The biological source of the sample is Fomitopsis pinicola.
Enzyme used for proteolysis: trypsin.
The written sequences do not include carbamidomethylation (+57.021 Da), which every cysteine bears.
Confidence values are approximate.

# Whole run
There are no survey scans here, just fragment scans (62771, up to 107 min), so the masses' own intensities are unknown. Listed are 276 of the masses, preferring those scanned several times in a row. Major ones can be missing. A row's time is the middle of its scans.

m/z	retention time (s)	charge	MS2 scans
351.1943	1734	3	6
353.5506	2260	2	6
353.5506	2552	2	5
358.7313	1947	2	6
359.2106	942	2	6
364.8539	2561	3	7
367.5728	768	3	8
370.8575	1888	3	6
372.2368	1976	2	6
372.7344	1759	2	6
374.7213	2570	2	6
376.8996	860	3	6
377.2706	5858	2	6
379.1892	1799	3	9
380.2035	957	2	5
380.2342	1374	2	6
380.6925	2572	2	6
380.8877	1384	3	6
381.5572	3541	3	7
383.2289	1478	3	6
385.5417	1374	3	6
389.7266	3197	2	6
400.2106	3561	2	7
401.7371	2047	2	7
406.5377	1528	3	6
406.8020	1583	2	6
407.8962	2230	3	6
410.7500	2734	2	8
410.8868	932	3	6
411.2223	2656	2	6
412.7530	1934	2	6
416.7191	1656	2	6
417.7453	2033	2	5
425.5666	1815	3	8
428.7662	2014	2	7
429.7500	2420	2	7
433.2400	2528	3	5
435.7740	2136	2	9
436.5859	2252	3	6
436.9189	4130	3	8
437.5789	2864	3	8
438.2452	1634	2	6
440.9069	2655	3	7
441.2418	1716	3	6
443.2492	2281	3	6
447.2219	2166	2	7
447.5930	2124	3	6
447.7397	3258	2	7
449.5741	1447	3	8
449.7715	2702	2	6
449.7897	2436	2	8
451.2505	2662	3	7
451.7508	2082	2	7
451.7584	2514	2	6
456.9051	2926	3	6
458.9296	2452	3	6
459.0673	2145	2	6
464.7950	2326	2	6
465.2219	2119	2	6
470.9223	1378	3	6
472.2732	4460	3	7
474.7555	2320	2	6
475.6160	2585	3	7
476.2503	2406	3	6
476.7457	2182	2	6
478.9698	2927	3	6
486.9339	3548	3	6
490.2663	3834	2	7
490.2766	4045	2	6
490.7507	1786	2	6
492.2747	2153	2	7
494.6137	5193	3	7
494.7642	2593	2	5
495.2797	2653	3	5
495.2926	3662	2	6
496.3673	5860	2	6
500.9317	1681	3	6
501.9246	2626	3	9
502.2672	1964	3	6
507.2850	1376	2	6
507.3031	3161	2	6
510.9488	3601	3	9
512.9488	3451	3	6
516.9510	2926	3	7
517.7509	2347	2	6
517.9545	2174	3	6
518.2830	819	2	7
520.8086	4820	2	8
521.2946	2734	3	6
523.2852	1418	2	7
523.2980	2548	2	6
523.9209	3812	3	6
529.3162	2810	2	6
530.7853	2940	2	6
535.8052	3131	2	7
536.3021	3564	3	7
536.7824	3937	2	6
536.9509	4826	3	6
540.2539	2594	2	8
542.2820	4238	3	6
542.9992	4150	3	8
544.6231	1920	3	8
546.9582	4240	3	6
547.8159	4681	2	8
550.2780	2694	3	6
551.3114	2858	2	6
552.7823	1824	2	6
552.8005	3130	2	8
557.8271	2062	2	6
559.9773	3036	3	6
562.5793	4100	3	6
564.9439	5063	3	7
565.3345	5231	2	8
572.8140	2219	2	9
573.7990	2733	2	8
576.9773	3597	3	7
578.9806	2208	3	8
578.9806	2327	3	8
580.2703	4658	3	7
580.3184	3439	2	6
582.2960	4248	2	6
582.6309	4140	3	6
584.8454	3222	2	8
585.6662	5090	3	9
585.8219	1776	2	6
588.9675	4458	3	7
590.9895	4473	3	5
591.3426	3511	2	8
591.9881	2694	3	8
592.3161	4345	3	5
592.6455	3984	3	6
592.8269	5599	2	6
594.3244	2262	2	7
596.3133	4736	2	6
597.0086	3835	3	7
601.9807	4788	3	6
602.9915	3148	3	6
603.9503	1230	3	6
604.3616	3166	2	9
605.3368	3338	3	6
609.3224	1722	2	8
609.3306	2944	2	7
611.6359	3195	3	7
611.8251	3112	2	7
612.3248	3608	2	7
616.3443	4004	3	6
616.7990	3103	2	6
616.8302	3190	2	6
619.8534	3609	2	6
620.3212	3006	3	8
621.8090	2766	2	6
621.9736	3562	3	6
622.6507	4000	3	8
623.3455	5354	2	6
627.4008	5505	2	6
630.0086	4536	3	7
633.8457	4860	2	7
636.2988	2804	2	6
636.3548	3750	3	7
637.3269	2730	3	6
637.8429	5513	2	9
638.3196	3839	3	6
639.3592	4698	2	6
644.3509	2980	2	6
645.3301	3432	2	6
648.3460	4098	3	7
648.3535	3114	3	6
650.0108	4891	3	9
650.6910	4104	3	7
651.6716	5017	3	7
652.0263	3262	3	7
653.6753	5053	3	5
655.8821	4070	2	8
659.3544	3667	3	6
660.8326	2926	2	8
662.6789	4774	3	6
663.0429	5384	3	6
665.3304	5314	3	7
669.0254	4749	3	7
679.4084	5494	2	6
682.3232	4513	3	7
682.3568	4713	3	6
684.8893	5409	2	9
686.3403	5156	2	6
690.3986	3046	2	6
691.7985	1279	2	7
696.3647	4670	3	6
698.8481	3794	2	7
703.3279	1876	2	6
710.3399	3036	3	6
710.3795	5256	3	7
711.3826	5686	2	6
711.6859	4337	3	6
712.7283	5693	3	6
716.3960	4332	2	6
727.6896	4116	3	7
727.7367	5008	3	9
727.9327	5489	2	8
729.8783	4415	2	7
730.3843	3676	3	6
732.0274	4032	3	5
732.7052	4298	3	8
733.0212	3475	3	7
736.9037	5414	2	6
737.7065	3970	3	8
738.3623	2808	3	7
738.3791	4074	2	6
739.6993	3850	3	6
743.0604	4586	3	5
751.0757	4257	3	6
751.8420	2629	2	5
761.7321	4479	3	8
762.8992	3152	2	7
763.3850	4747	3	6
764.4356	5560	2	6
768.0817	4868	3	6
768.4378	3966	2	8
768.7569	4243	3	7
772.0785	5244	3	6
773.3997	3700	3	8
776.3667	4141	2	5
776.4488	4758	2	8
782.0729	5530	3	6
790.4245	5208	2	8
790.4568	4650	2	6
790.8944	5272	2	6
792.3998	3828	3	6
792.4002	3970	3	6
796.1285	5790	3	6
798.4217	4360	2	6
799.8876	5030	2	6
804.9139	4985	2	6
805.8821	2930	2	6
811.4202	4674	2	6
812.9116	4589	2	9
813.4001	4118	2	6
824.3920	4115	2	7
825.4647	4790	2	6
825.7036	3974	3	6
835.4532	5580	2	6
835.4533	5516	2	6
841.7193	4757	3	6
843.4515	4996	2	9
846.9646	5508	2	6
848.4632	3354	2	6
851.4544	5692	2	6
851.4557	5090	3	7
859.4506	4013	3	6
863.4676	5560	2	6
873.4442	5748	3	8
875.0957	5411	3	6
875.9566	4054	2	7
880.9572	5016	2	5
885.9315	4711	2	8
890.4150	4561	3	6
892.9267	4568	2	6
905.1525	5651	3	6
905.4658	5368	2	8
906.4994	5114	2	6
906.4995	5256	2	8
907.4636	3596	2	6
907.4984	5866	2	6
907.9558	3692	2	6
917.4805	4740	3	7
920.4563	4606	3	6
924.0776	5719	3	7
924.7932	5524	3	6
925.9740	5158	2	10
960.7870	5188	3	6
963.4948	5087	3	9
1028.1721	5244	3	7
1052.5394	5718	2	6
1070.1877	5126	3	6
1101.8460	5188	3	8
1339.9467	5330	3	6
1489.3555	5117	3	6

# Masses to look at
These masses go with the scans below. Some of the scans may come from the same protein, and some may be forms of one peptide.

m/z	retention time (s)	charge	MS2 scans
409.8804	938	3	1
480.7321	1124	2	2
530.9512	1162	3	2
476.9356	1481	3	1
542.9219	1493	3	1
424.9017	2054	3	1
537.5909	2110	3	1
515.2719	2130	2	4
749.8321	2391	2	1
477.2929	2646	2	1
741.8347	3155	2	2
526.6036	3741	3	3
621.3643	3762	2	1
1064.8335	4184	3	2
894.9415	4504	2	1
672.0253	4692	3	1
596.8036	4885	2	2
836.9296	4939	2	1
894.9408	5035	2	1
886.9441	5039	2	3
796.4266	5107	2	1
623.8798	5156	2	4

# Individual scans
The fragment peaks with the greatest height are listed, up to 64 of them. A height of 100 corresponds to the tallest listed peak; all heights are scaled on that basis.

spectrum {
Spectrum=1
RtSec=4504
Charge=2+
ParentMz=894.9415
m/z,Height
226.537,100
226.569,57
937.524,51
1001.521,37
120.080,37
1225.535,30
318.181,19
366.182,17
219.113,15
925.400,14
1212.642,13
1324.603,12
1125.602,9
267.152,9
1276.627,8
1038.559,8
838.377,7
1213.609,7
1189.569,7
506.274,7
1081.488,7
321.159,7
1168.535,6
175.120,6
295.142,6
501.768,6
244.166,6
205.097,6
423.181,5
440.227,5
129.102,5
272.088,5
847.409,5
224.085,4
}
Fragment annotation:
937.524: y10-CH4SO
1001.521: y10
120.080: immonium F
366.182: b3
219.113: b2
1212.642: y13-CH4SO
1125.602: y12-CH4SO
1276.627: y13
506.274: y4
175.120: y1
Call: FAFFSSTPQGGGVALM(+15.99)R
Match confidence: 0.90
Also possible: none found

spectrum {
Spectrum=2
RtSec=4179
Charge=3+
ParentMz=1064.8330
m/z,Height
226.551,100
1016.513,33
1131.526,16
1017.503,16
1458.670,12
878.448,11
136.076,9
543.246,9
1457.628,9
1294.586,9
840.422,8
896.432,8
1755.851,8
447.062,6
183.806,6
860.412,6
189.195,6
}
Fragment annotation:
1131.526: y10
136.076: immonium Y
1294.586: y11
896.432: b9
Call: ISSTTGSYVPSGAETPTVYYDPNQLQDSSK
Match confidence: 0.60
Also possible: none found

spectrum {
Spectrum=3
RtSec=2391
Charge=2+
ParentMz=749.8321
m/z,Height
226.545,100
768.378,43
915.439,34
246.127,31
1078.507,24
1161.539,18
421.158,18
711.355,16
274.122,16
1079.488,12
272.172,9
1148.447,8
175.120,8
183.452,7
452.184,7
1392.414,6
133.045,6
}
Fragment annotation:
768.378: y7
915.439: y8
246.127: a2
1078.507: y9
1161.539: y10-CH4SO
421.158: b3
711.355: y6
274.122: b2
272.172: y2
175.120: y1
133.045: a1
Call: CIM(+15.99)YFGPNNNPR
Match confidence: 0.99
Also possible: none found

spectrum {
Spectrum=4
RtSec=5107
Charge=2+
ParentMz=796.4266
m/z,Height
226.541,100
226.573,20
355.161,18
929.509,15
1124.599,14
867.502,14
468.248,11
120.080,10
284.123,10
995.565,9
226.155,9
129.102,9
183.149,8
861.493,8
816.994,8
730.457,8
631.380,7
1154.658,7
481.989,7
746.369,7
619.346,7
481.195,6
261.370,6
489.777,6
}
Fragment annotation:
355.161: b4
1124.599: y9
867.502: y7
468.248: b5
284.123: b3
995.565: y8
730.457: y6
631.380: y5
619.346: y10++
489.777: y8-NH3++
Call: (-17.03)-QATAIEQHVLETLR
Match confidence: 0.99
Also possible: none found

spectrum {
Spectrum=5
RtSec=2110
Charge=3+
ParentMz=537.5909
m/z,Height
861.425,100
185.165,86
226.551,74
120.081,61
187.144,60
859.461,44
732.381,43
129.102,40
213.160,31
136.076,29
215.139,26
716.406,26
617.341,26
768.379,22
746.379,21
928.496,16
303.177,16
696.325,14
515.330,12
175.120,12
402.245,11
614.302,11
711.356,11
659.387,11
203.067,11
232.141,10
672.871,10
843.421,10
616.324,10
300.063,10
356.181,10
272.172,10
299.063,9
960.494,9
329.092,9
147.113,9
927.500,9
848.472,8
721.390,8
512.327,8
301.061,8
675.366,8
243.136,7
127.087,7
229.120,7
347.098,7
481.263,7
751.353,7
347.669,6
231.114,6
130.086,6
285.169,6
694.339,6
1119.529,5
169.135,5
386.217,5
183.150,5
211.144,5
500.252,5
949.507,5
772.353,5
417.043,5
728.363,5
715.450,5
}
Relative to scan 3, the neutral mass is about 112.10 Da heavier. Recurring here: scan 3's y1, y2, y6 and y7.
Fragment annotation:
120.081: immonium F
136.076: immonium Y
768.379: y7
696.325: b5
175.120: y1
614.302: y5
711.356: y6
356.181: y6++
272.172: y2
751.353: y7-NH3
347.669: y6-NH3++
386.217: y3
Call: KCIMYFGPNNNPR
Match confidence: 0.99
Also possible: none found

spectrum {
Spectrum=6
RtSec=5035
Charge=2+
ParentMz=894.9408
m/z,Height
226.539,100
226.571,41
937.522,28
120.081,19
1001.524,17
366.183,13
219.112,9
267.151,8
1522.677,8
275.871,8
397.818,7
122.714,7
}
The same precursor as scan 1, but 9 min later. The peaks in common include scan 1's b2, b3 and y10.
Fragment annotation:
937.522: y10-CH4SO
120.081: immonium F
1001.524: y10
366.183: b3
219.112: b2
Call: FAFFSSTPQGGGVALM(+15.99)R
Match confidence: 0.60
Also possible: none found

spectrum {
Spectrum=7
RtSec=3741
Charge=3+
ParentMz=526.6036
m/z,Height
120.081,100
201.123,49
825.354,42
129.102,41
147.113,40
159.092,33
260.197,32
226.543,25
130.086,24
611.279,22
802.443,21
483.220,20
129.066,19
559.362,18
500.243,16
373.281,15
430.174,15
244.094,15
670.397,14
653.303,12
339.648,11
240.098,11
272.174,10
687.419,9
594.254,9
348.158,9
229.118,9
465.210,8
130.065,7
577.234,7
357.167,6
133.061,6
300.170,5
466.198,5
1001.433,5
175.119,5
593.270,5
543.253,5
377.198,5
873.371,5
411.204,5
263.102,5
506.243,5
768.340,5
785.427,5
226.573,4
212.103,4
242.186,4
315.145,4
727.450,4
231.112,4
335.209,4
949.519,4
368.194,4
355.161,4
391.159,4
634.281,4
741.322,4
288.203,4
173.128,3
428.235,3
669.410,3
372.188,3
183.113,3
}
Fragment annotation:
120.081: immonium F
129.102: y1-H2O
147.113: y1
159.092: immonium W
260.197: y2
130.086: y1-NH3
611.279: b5-H2O
802.443: y6
483.220: b4-H2O
559.362: y4
500.243: int QKDQ
373.281: y3
430.174: int DQW
244.094: int DQ
670.397: y5-NH3
240.098: b2-H2O
272.174: int WI-CO
687.419: y5
594.254: b9-H2O++
300.170: int WI
1001.433: b8-H2O
543.253: int DQWI
873.371: b7-H2O
263.102: int FD
785.427: y6-NH3
242.186: y2-H2O
315.145: b5++
949.519: y7
368.194: b3-H2O
391.159: int DQF
372.188: int QKD
Call: EQKDQFDQWILK
Match confidence: 0.99
Also possible: none found

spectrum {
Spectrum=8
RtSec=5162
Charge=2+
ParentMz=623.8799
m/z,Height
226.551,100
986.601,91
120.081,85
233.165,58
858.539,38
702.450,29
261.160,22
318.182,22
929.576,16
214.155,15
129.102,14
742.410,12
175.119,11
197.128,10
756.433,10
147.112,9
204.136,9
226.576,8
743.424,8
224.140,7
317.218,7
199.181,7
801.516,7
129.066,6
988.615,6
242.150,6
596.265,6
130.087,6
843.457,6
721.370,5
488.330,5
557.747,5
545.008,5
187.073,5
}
Fragment annotation:
986.601: y10
120.081: immonium F
233.165: a2
858.539: y8
702.450: y6
261.160: b2
318.182: b3
929.576: y9
175.119: y1
801.516: y7
129.066: int GA
242.150: int LGA
Call: FLGAGVTLSLLR
Match confidence: 0.99
Also possible: none found

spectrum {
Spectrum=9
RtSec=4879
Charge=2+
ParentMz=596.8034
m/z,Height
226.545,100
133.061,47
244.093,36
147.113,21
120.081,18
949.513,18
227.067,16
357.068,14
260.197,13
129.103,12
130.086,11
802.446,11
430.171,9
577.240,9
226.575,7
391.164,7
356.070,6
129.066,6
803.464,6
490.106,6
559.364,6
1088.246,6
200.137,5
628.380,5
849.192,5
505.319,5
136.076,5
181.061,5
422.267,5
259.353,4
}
Compared with scan 7, the neutral mass is about 385.20 Da lighter. Shared peaks include that scan's y1, y2, y4, y6 and y7.
Fragment annotation:
244.093: b2
147.113: y1
120.081: immonium F
949.513: y7
227.067: b2-NH3
260.197: y2
129.103: y1-H2O
130.086: y1-NH3
802.446: y6
430.171: int DQW
577.240: int FDQW
391.164: b3
559.364: y4
Call: DQFDQWILK
Match confidence: 0.99
Also possible: none found

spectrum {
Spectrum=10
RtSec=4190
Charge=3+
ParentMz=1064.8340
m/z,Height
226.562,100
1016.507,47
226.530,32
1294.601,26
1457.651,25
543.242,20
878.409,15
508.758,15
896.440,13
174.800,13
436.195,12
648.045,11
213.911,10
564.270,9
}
Fragment annotation:
1016.507: y9
1294.601: y11
1457.651: y12
543.242: int PSGAET
508.758: y9++
896.440: b9
564.270: y5
Call: ISSTTGSYVPSGAETPTVYYDPNQLQDSSK
Match confidence: 0.60
Also possible: none found

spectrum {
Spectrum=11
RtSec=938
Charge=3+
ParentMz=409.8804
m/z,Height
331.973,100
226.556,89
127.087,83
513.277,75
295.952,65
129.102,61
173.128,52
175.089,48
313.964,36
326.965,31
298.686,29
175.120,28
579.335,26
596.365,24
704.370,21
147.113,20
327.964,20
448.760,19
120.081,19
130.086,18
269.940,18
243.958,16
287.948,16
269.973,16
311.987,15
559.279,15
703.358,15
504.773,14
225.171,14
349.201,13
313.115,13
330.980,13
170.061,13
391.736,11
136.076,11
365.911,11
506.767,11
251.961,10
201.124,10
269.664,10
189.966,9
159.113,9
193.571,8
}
Fragment annotation:
513.277: y9++
175.089: a2
298.686: y5++
175.120: y1
579.335: y5-NH3
596.365: y5
448.760: y8++
504.773: y9-NH3++
391.736: y7++
Call: AMENSVPARPR
Match confidence: 0.90
Also possible: none found

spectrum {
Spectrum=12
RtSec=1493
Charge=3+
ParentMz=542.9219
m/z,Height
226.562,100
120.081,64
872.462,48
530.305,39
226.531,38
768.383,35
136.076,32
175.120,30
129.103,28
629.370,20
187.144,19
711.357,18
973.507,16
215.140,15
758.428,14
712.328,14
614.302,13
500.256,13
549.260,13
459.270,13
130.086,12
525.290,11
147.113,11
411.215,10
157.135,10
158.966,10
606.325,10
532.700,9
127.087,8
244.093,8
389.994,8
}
Relative to scan 5, this peptide measures about 15.99 Da heavier. Recurring here: that scan's y1, y5, y6 and y7. Shifted by that mass: that scan's b5 to 712.328.
Fragment annotation:
120.081: immonium F
768.383: y7
136.076: immonium Y
175.120: y1
711.357: y6
712.328: b5
614.302: y5
500.256: y4
549.260: b4
Call: KCIM(+15.99)YFGPNNNPR
Match confidence: 0.99
Also possible: none found

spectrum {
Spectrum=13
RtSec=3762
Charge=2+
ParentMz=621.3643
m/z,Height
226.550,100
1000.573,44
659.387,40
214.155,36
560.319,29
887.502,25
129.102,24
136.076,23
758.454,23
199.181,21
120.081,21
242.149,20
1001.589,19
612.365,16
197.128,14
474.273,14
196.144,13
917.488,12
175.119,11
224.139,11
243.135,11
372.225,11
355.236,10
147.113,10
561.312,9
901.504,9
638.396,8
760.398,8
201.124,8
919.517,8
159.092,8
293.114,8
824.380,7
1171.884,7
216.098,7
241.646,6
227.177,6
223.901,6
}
Fragment annotation:
1000.573: y10
659.387: y7
214.155: a2
560.319: y6
887.502: y9
758.454: y8
199.181: int IL-CO
242.149: b2
612.365: prec-H2O++
175.119: y1
224.139: b2-H2O
243.135: int LE
355.236: b3
216.098: int GTG
227.177: int IL
Call: QILEVVGTGLGR
Match confidence: 0.99
Also possible: none found

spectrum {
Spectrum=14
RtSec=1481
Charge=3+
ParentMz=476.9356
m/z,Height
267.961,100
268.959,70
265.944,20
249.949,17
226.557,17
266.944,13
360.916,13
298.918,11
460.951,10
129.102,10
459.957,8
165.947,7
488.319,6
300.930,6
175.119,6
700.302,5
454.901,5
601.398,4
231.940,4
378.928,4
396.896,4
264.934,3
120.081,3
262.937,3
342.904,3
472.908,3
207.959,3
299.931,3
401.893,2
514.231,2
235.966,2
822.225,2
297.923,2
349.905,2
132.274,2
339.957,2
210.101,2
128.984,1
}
Fragment annotation:
488.319: y4
175.119: y1
700.302: b6
601.398: y5
514.231: b4
Call: RNENADKLSLLR
Match confidence: 0.90
Also possible: none found

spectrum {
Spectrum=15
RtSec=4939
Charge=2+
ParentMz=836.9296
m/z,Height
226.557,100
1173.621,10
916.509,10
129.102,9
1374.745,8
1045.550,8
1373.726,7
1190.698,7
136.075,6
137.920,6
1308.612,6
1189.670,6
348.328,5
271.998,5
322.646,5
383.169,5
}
Fragment annotation:
1173.621: y10
916.509: y8
1045.550: y9
1373.726: y12
383.169: b4-H2O
Call: NGQTVQEAIEDIVTR
Match confidence: 0.90
Also possible: none found

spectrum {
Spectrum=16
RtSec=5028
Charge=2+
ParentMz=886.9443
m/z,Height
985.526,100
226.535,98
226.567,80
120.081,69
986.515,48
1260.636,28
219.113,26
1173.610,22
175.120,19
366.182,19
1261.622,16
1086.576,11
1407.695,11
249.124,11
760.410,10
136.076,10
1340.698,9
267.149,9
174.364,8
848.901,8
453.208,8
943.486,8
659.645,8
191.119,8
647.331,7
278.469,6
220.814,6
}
Relative to scan 1, this peptide measures about 15.99 Da lighter. Recurring here: that scan's b2, b3 and y1. Moved by the same mass: that scan's y10 to 985.526, y13 to 1260.636.
Fragment annotation:
985.526: y10
120.081: immonium F
1260.636: y13
219.113: b2
1173.610: y12
175.120: y1
366.182: b3
1086.576: y11
1407.695: y14
760.410: y8
191.119: a2
Call: FAFFSSTPQGGGVALMR
Match confidence: 0.99
Also possible: none found

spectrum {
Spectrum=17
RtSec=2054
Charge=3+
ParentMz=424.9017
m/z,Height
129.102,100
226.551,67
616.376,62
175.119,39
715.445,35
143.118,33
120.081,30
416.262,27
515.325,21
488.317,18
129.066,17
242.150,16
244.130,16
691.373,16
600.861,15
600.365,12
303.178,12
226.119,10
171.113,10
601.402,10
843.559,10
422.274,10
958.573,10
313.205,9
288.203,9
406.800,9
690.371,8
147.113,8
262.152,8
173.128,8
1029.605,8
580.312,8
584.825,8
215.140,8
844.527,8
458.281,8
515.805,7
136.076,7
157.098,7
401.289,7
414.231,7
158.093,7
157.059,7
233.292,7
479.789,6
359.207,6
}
Relative to scan 14, the neutral mass is about 156.10 Da lighter. The peaks in common include that scan's y1, y4 and y5.
Fragment annotation:
175.119: y1
488.317: y4
601.402: y5
288.203: y2
1029.605: y9
844.527: y7
458.281: y8++
401.289: y3
158.093: y1-NH3
Call: NENADKLSLLR
Match confidence: 0.90
Also possible: none found

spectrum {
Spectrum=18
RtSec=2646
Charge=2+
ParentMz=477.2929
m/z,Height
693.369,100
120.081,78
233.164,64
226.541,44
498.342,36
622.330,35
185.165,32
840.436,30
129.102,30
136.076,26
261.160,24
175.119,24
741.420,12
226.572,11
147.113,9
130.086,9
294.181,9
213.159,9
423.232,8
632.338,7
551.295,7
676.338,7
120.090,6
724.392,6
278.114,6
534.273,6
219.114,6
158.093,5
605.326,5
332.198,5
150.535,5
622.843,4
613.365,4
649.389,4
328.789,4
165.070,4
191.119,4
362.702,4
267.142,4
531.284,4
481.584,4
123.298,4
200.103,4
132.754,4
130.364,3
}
Fragment annotation:
498.342: y4
185.165: a2
175.119: y1
741.420: y6
213.159: b2
724.392: y6-NH3
158.093: y1-NH3
613.365: y5
362.702: y6-NH3++
Call: LVQDPLIR
Match confidence: 0.55
Also possible: LVQDPIIR (0.25)
I/L variants: identical fragment masses.

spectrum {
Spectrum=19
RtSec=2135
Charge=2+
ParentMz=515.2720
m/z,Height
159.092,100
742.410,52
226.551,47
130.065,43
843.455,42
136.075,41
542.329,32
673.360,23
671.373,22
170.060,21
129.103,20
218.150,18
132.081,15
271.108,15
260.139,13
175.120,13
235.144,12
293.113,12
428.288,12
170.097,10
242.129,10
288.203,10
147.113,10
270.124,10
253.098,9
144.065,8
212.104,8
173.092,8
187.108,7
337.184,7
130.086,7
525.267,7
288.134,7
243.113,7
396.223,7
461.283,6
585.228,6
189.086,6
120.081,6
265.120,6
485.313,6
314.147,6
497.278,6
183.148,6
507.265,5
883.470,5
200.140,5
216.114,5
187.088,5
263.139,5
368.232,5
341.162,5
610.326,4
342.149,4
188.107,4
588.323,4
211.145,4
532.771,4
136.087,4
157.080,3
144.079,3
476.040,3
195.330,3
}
Fragment annotation:
159.092: immonium W
742.410: y8
843.455: y9
542.329: y6
671.373: y7
129.103: y1-H2O
218.150: y2
260.139: a2
428.288: y4
147.113: y1
270.124: b2-H2O
212.104: int GGP
173.092: int TA
130.086: y1-NH3
288.134: b2
485.313: y5
183.148: int PL-CO
200.140: y2-H2O
341.162: b3-H2O
211.145: int PL
Call: WTAEGGPLAK
Match confidence: 0.99
Also possible: none found

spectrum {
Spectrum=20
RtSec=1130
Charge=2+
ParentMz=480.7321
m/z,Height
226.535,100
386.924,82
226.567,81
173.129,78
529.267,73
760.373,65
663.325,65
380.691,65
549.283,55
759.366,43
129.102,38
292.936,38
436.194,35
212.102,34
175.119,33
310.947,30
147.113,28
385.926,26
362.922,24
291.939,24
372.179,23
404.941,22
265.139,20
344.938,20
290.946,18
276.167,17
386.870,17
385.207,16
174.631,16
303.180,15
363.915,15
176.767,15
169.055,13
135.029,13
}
Fragment annotation:
760.373: y6
663.325: y5
380.691: y6++
549.283: y4
436.194: y3
175.119: y1
372.179: y6-NH3++
276.167: y2
Call: EAPNLCTR
Match confidence: 0.99
Also possible: none found

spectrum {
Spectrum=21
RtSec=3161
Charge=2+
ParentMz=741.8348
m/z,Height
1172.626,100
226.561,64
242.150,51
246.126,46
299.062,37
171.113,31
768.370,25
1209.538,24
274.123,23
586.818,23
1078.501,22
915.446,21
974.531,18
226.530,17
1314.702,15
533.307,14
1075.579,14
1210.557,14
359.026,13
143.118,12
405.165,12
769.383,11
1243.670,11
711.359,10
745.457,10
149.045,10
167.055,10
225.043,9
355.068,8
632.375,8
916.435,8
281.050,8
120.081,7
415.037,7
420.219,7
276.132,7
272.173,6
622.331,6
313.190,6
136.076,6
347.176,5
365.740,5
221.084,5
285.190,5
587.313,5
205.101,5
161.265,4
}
Relative to scan 3, the neutral mass is about 15.99 Da lighter. The peaks in common include that scan's b2, y2, y6, y7, y8 and y9. Moved by the same mass: that scan's b3 to 405.165.
Fragment annotation:
246.126: a2
768.370: y7
1209.538: y10
274.123: b2
1078.501: y9
915.446: y8
405.165: b3
711.359: y6
120.081: immonium F
272.173: y2
136.076: immonium Y
Call: CIMYFGPNNNPR
Match confidence: 0.99
Also possible: none found

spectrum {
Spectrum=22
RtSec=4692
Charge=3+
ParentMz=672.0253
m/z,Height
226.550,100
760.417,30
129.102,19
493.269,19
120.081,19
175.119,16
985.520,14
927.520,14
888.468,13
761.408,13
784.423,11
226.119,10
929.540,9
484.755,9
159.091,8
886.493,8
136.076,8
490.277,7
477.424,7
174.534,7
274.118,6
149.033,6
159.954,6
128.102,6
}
Compared with scan 16, the neutral mass is about 241.18 Da heavier. Recurring here: that scan's y1, y8 and y10.
Fragment annotation:
760.417: y8
493.269: y10++
120.081: immonium F
175.119: y1
985.520: y10
888.468: y9
484.755: y10-NH3++
490.277: y4
Call: IKFAFFSSTPQGGGVALMR
Match confidence: 0.90
Also possible: none found

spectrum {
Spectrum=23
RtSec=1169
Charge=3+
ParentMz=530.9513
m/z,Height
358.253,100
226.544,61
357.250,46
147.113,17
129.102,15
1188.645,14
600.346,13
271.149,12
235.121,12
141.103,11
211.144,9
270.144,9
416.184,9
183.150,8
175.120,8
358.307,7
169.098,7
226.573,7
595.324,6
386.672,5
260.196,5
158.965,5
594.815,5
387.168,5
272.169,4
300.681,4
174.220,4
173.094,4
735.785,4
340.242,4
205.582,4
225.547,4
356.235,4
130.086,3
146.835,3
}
Fragment annotation:
1188.645: y11
600.346: y6
141.103: a2
175.120: y1
169.098: b2
594.815: y11++
300.681: y6++
Call: APPHPFESKPSVAAR
Match confidence: 0.90
Also possible: none found

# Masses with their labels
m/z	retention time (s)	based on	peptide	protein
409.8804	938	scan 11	AMENSVPARPR	Protein kinase domain-containing protein (S8ESK7)
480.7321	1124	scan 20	EAPNLCTR	Uncharacterized protein (S8FP49)
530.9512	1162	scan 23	APPHPFESKPSVAAR	Uncharacterized protein (S8FP49)
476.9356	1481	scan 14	RNENADKLSLLR	Protein kinase domain-containing protein (S8ESK7)
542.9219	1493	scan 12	KCIM(+15.99)YFGPNNNPR	Uncharacterized protein (S8FP49)
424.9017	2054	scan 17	NENADKLSLLR	Protein kinase domain-containing protein (S8ESK7)
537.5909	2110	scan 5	KCIMYFGPNNNPR	Uncharacterized protein (S8FP49)
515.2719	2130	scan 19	WTAEGGPLAK	Uncharacterized protein (S8FP49)
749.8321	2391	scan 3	CIM(+15.99)YFGPNNNPR	Uncharacterized protein (S8FP49)
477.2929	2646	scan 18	LVQDPLIR (uncertain)	Mitochondrial escape protein 2 (S8E6E8), if the peptide is right
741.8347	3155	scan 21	CIMYFGPNNNPR	Uncharacterized protein (S8FP49)
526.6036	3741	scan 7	EQKDQFDQWILK	Uncharacterized protein (S8FP49)
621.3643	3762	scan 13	QILEVVGTGLGR	Mitochondrial escape protein 2 (S8E6E8)
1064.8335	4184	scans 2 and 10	ISSTTGSYVPSGAETPTVYYDPNQLQDSSK (uncertain)	Uncharacterized protein (S8FP49), if the peptide is right
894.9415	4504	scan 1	FAFFSSTPQGGGVALM(+15.99)R	Uncharacterized protein (S8FP49)
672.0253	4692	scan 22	IKFAFFSSTPQGGGVALMR	Uncharacterized protein (S8FP49)
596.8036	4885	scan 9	DQFDQWILK	Uncharacterized protein (S8FP49)
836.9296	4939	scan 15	NGQTVQEAIEDIVTR	Mitochondrial escape protein 2 (S8E6E8)
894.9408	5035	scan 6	FAFFSSTPQGGGVALM(+15.99)R (uncertain)	Uncharacterized protein (S8FP49), if the peptide is right
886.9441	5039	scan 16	FAFFSSTPQGGGVALMR	Uncharacterized protein (S8FP49)
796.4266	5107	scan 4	(-17.03)-QATAIEQHVLETLR	Uncharacterized protein (S8FP49)
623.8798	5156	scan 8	FLGAGVTLSLLR	Uncharacterized protein (S8FP49)

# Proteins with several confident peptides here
- Scans 1, 3, 4, 5, 7, 8, 9, 12, 16, 19, 20, 21, 22 and 23: 11 peptides of Uncharacterized protein (FOMPIDRAFT_161733, S8FP49, Fomitopsis schrenkii). These scans cover residues 2-16, 84-97, 107-126, 211-223, 273-291, 340-351 and 356-365 of its 732 residues. Scans 2, 6 and 10 may belong here too.
- Scans 11, 14 and 17: 3 peptides of Protein kinase domain-containing protein (FOMPIDRAFT_1154493, S8ESK7, Fomitopsis schrenkii). These scans cover residues 211-222 and 331-341 of its 376 residues.
- Scans 13 and 15: 2 peptides of Mitochondrial escape protein 2 (FOMPIDRAFT_152526, S8E6E8, Fomitopsis schrenkii). These scans cover residues 458-469 and 690-704 of its 884 residues. Scan 18 may belong here too.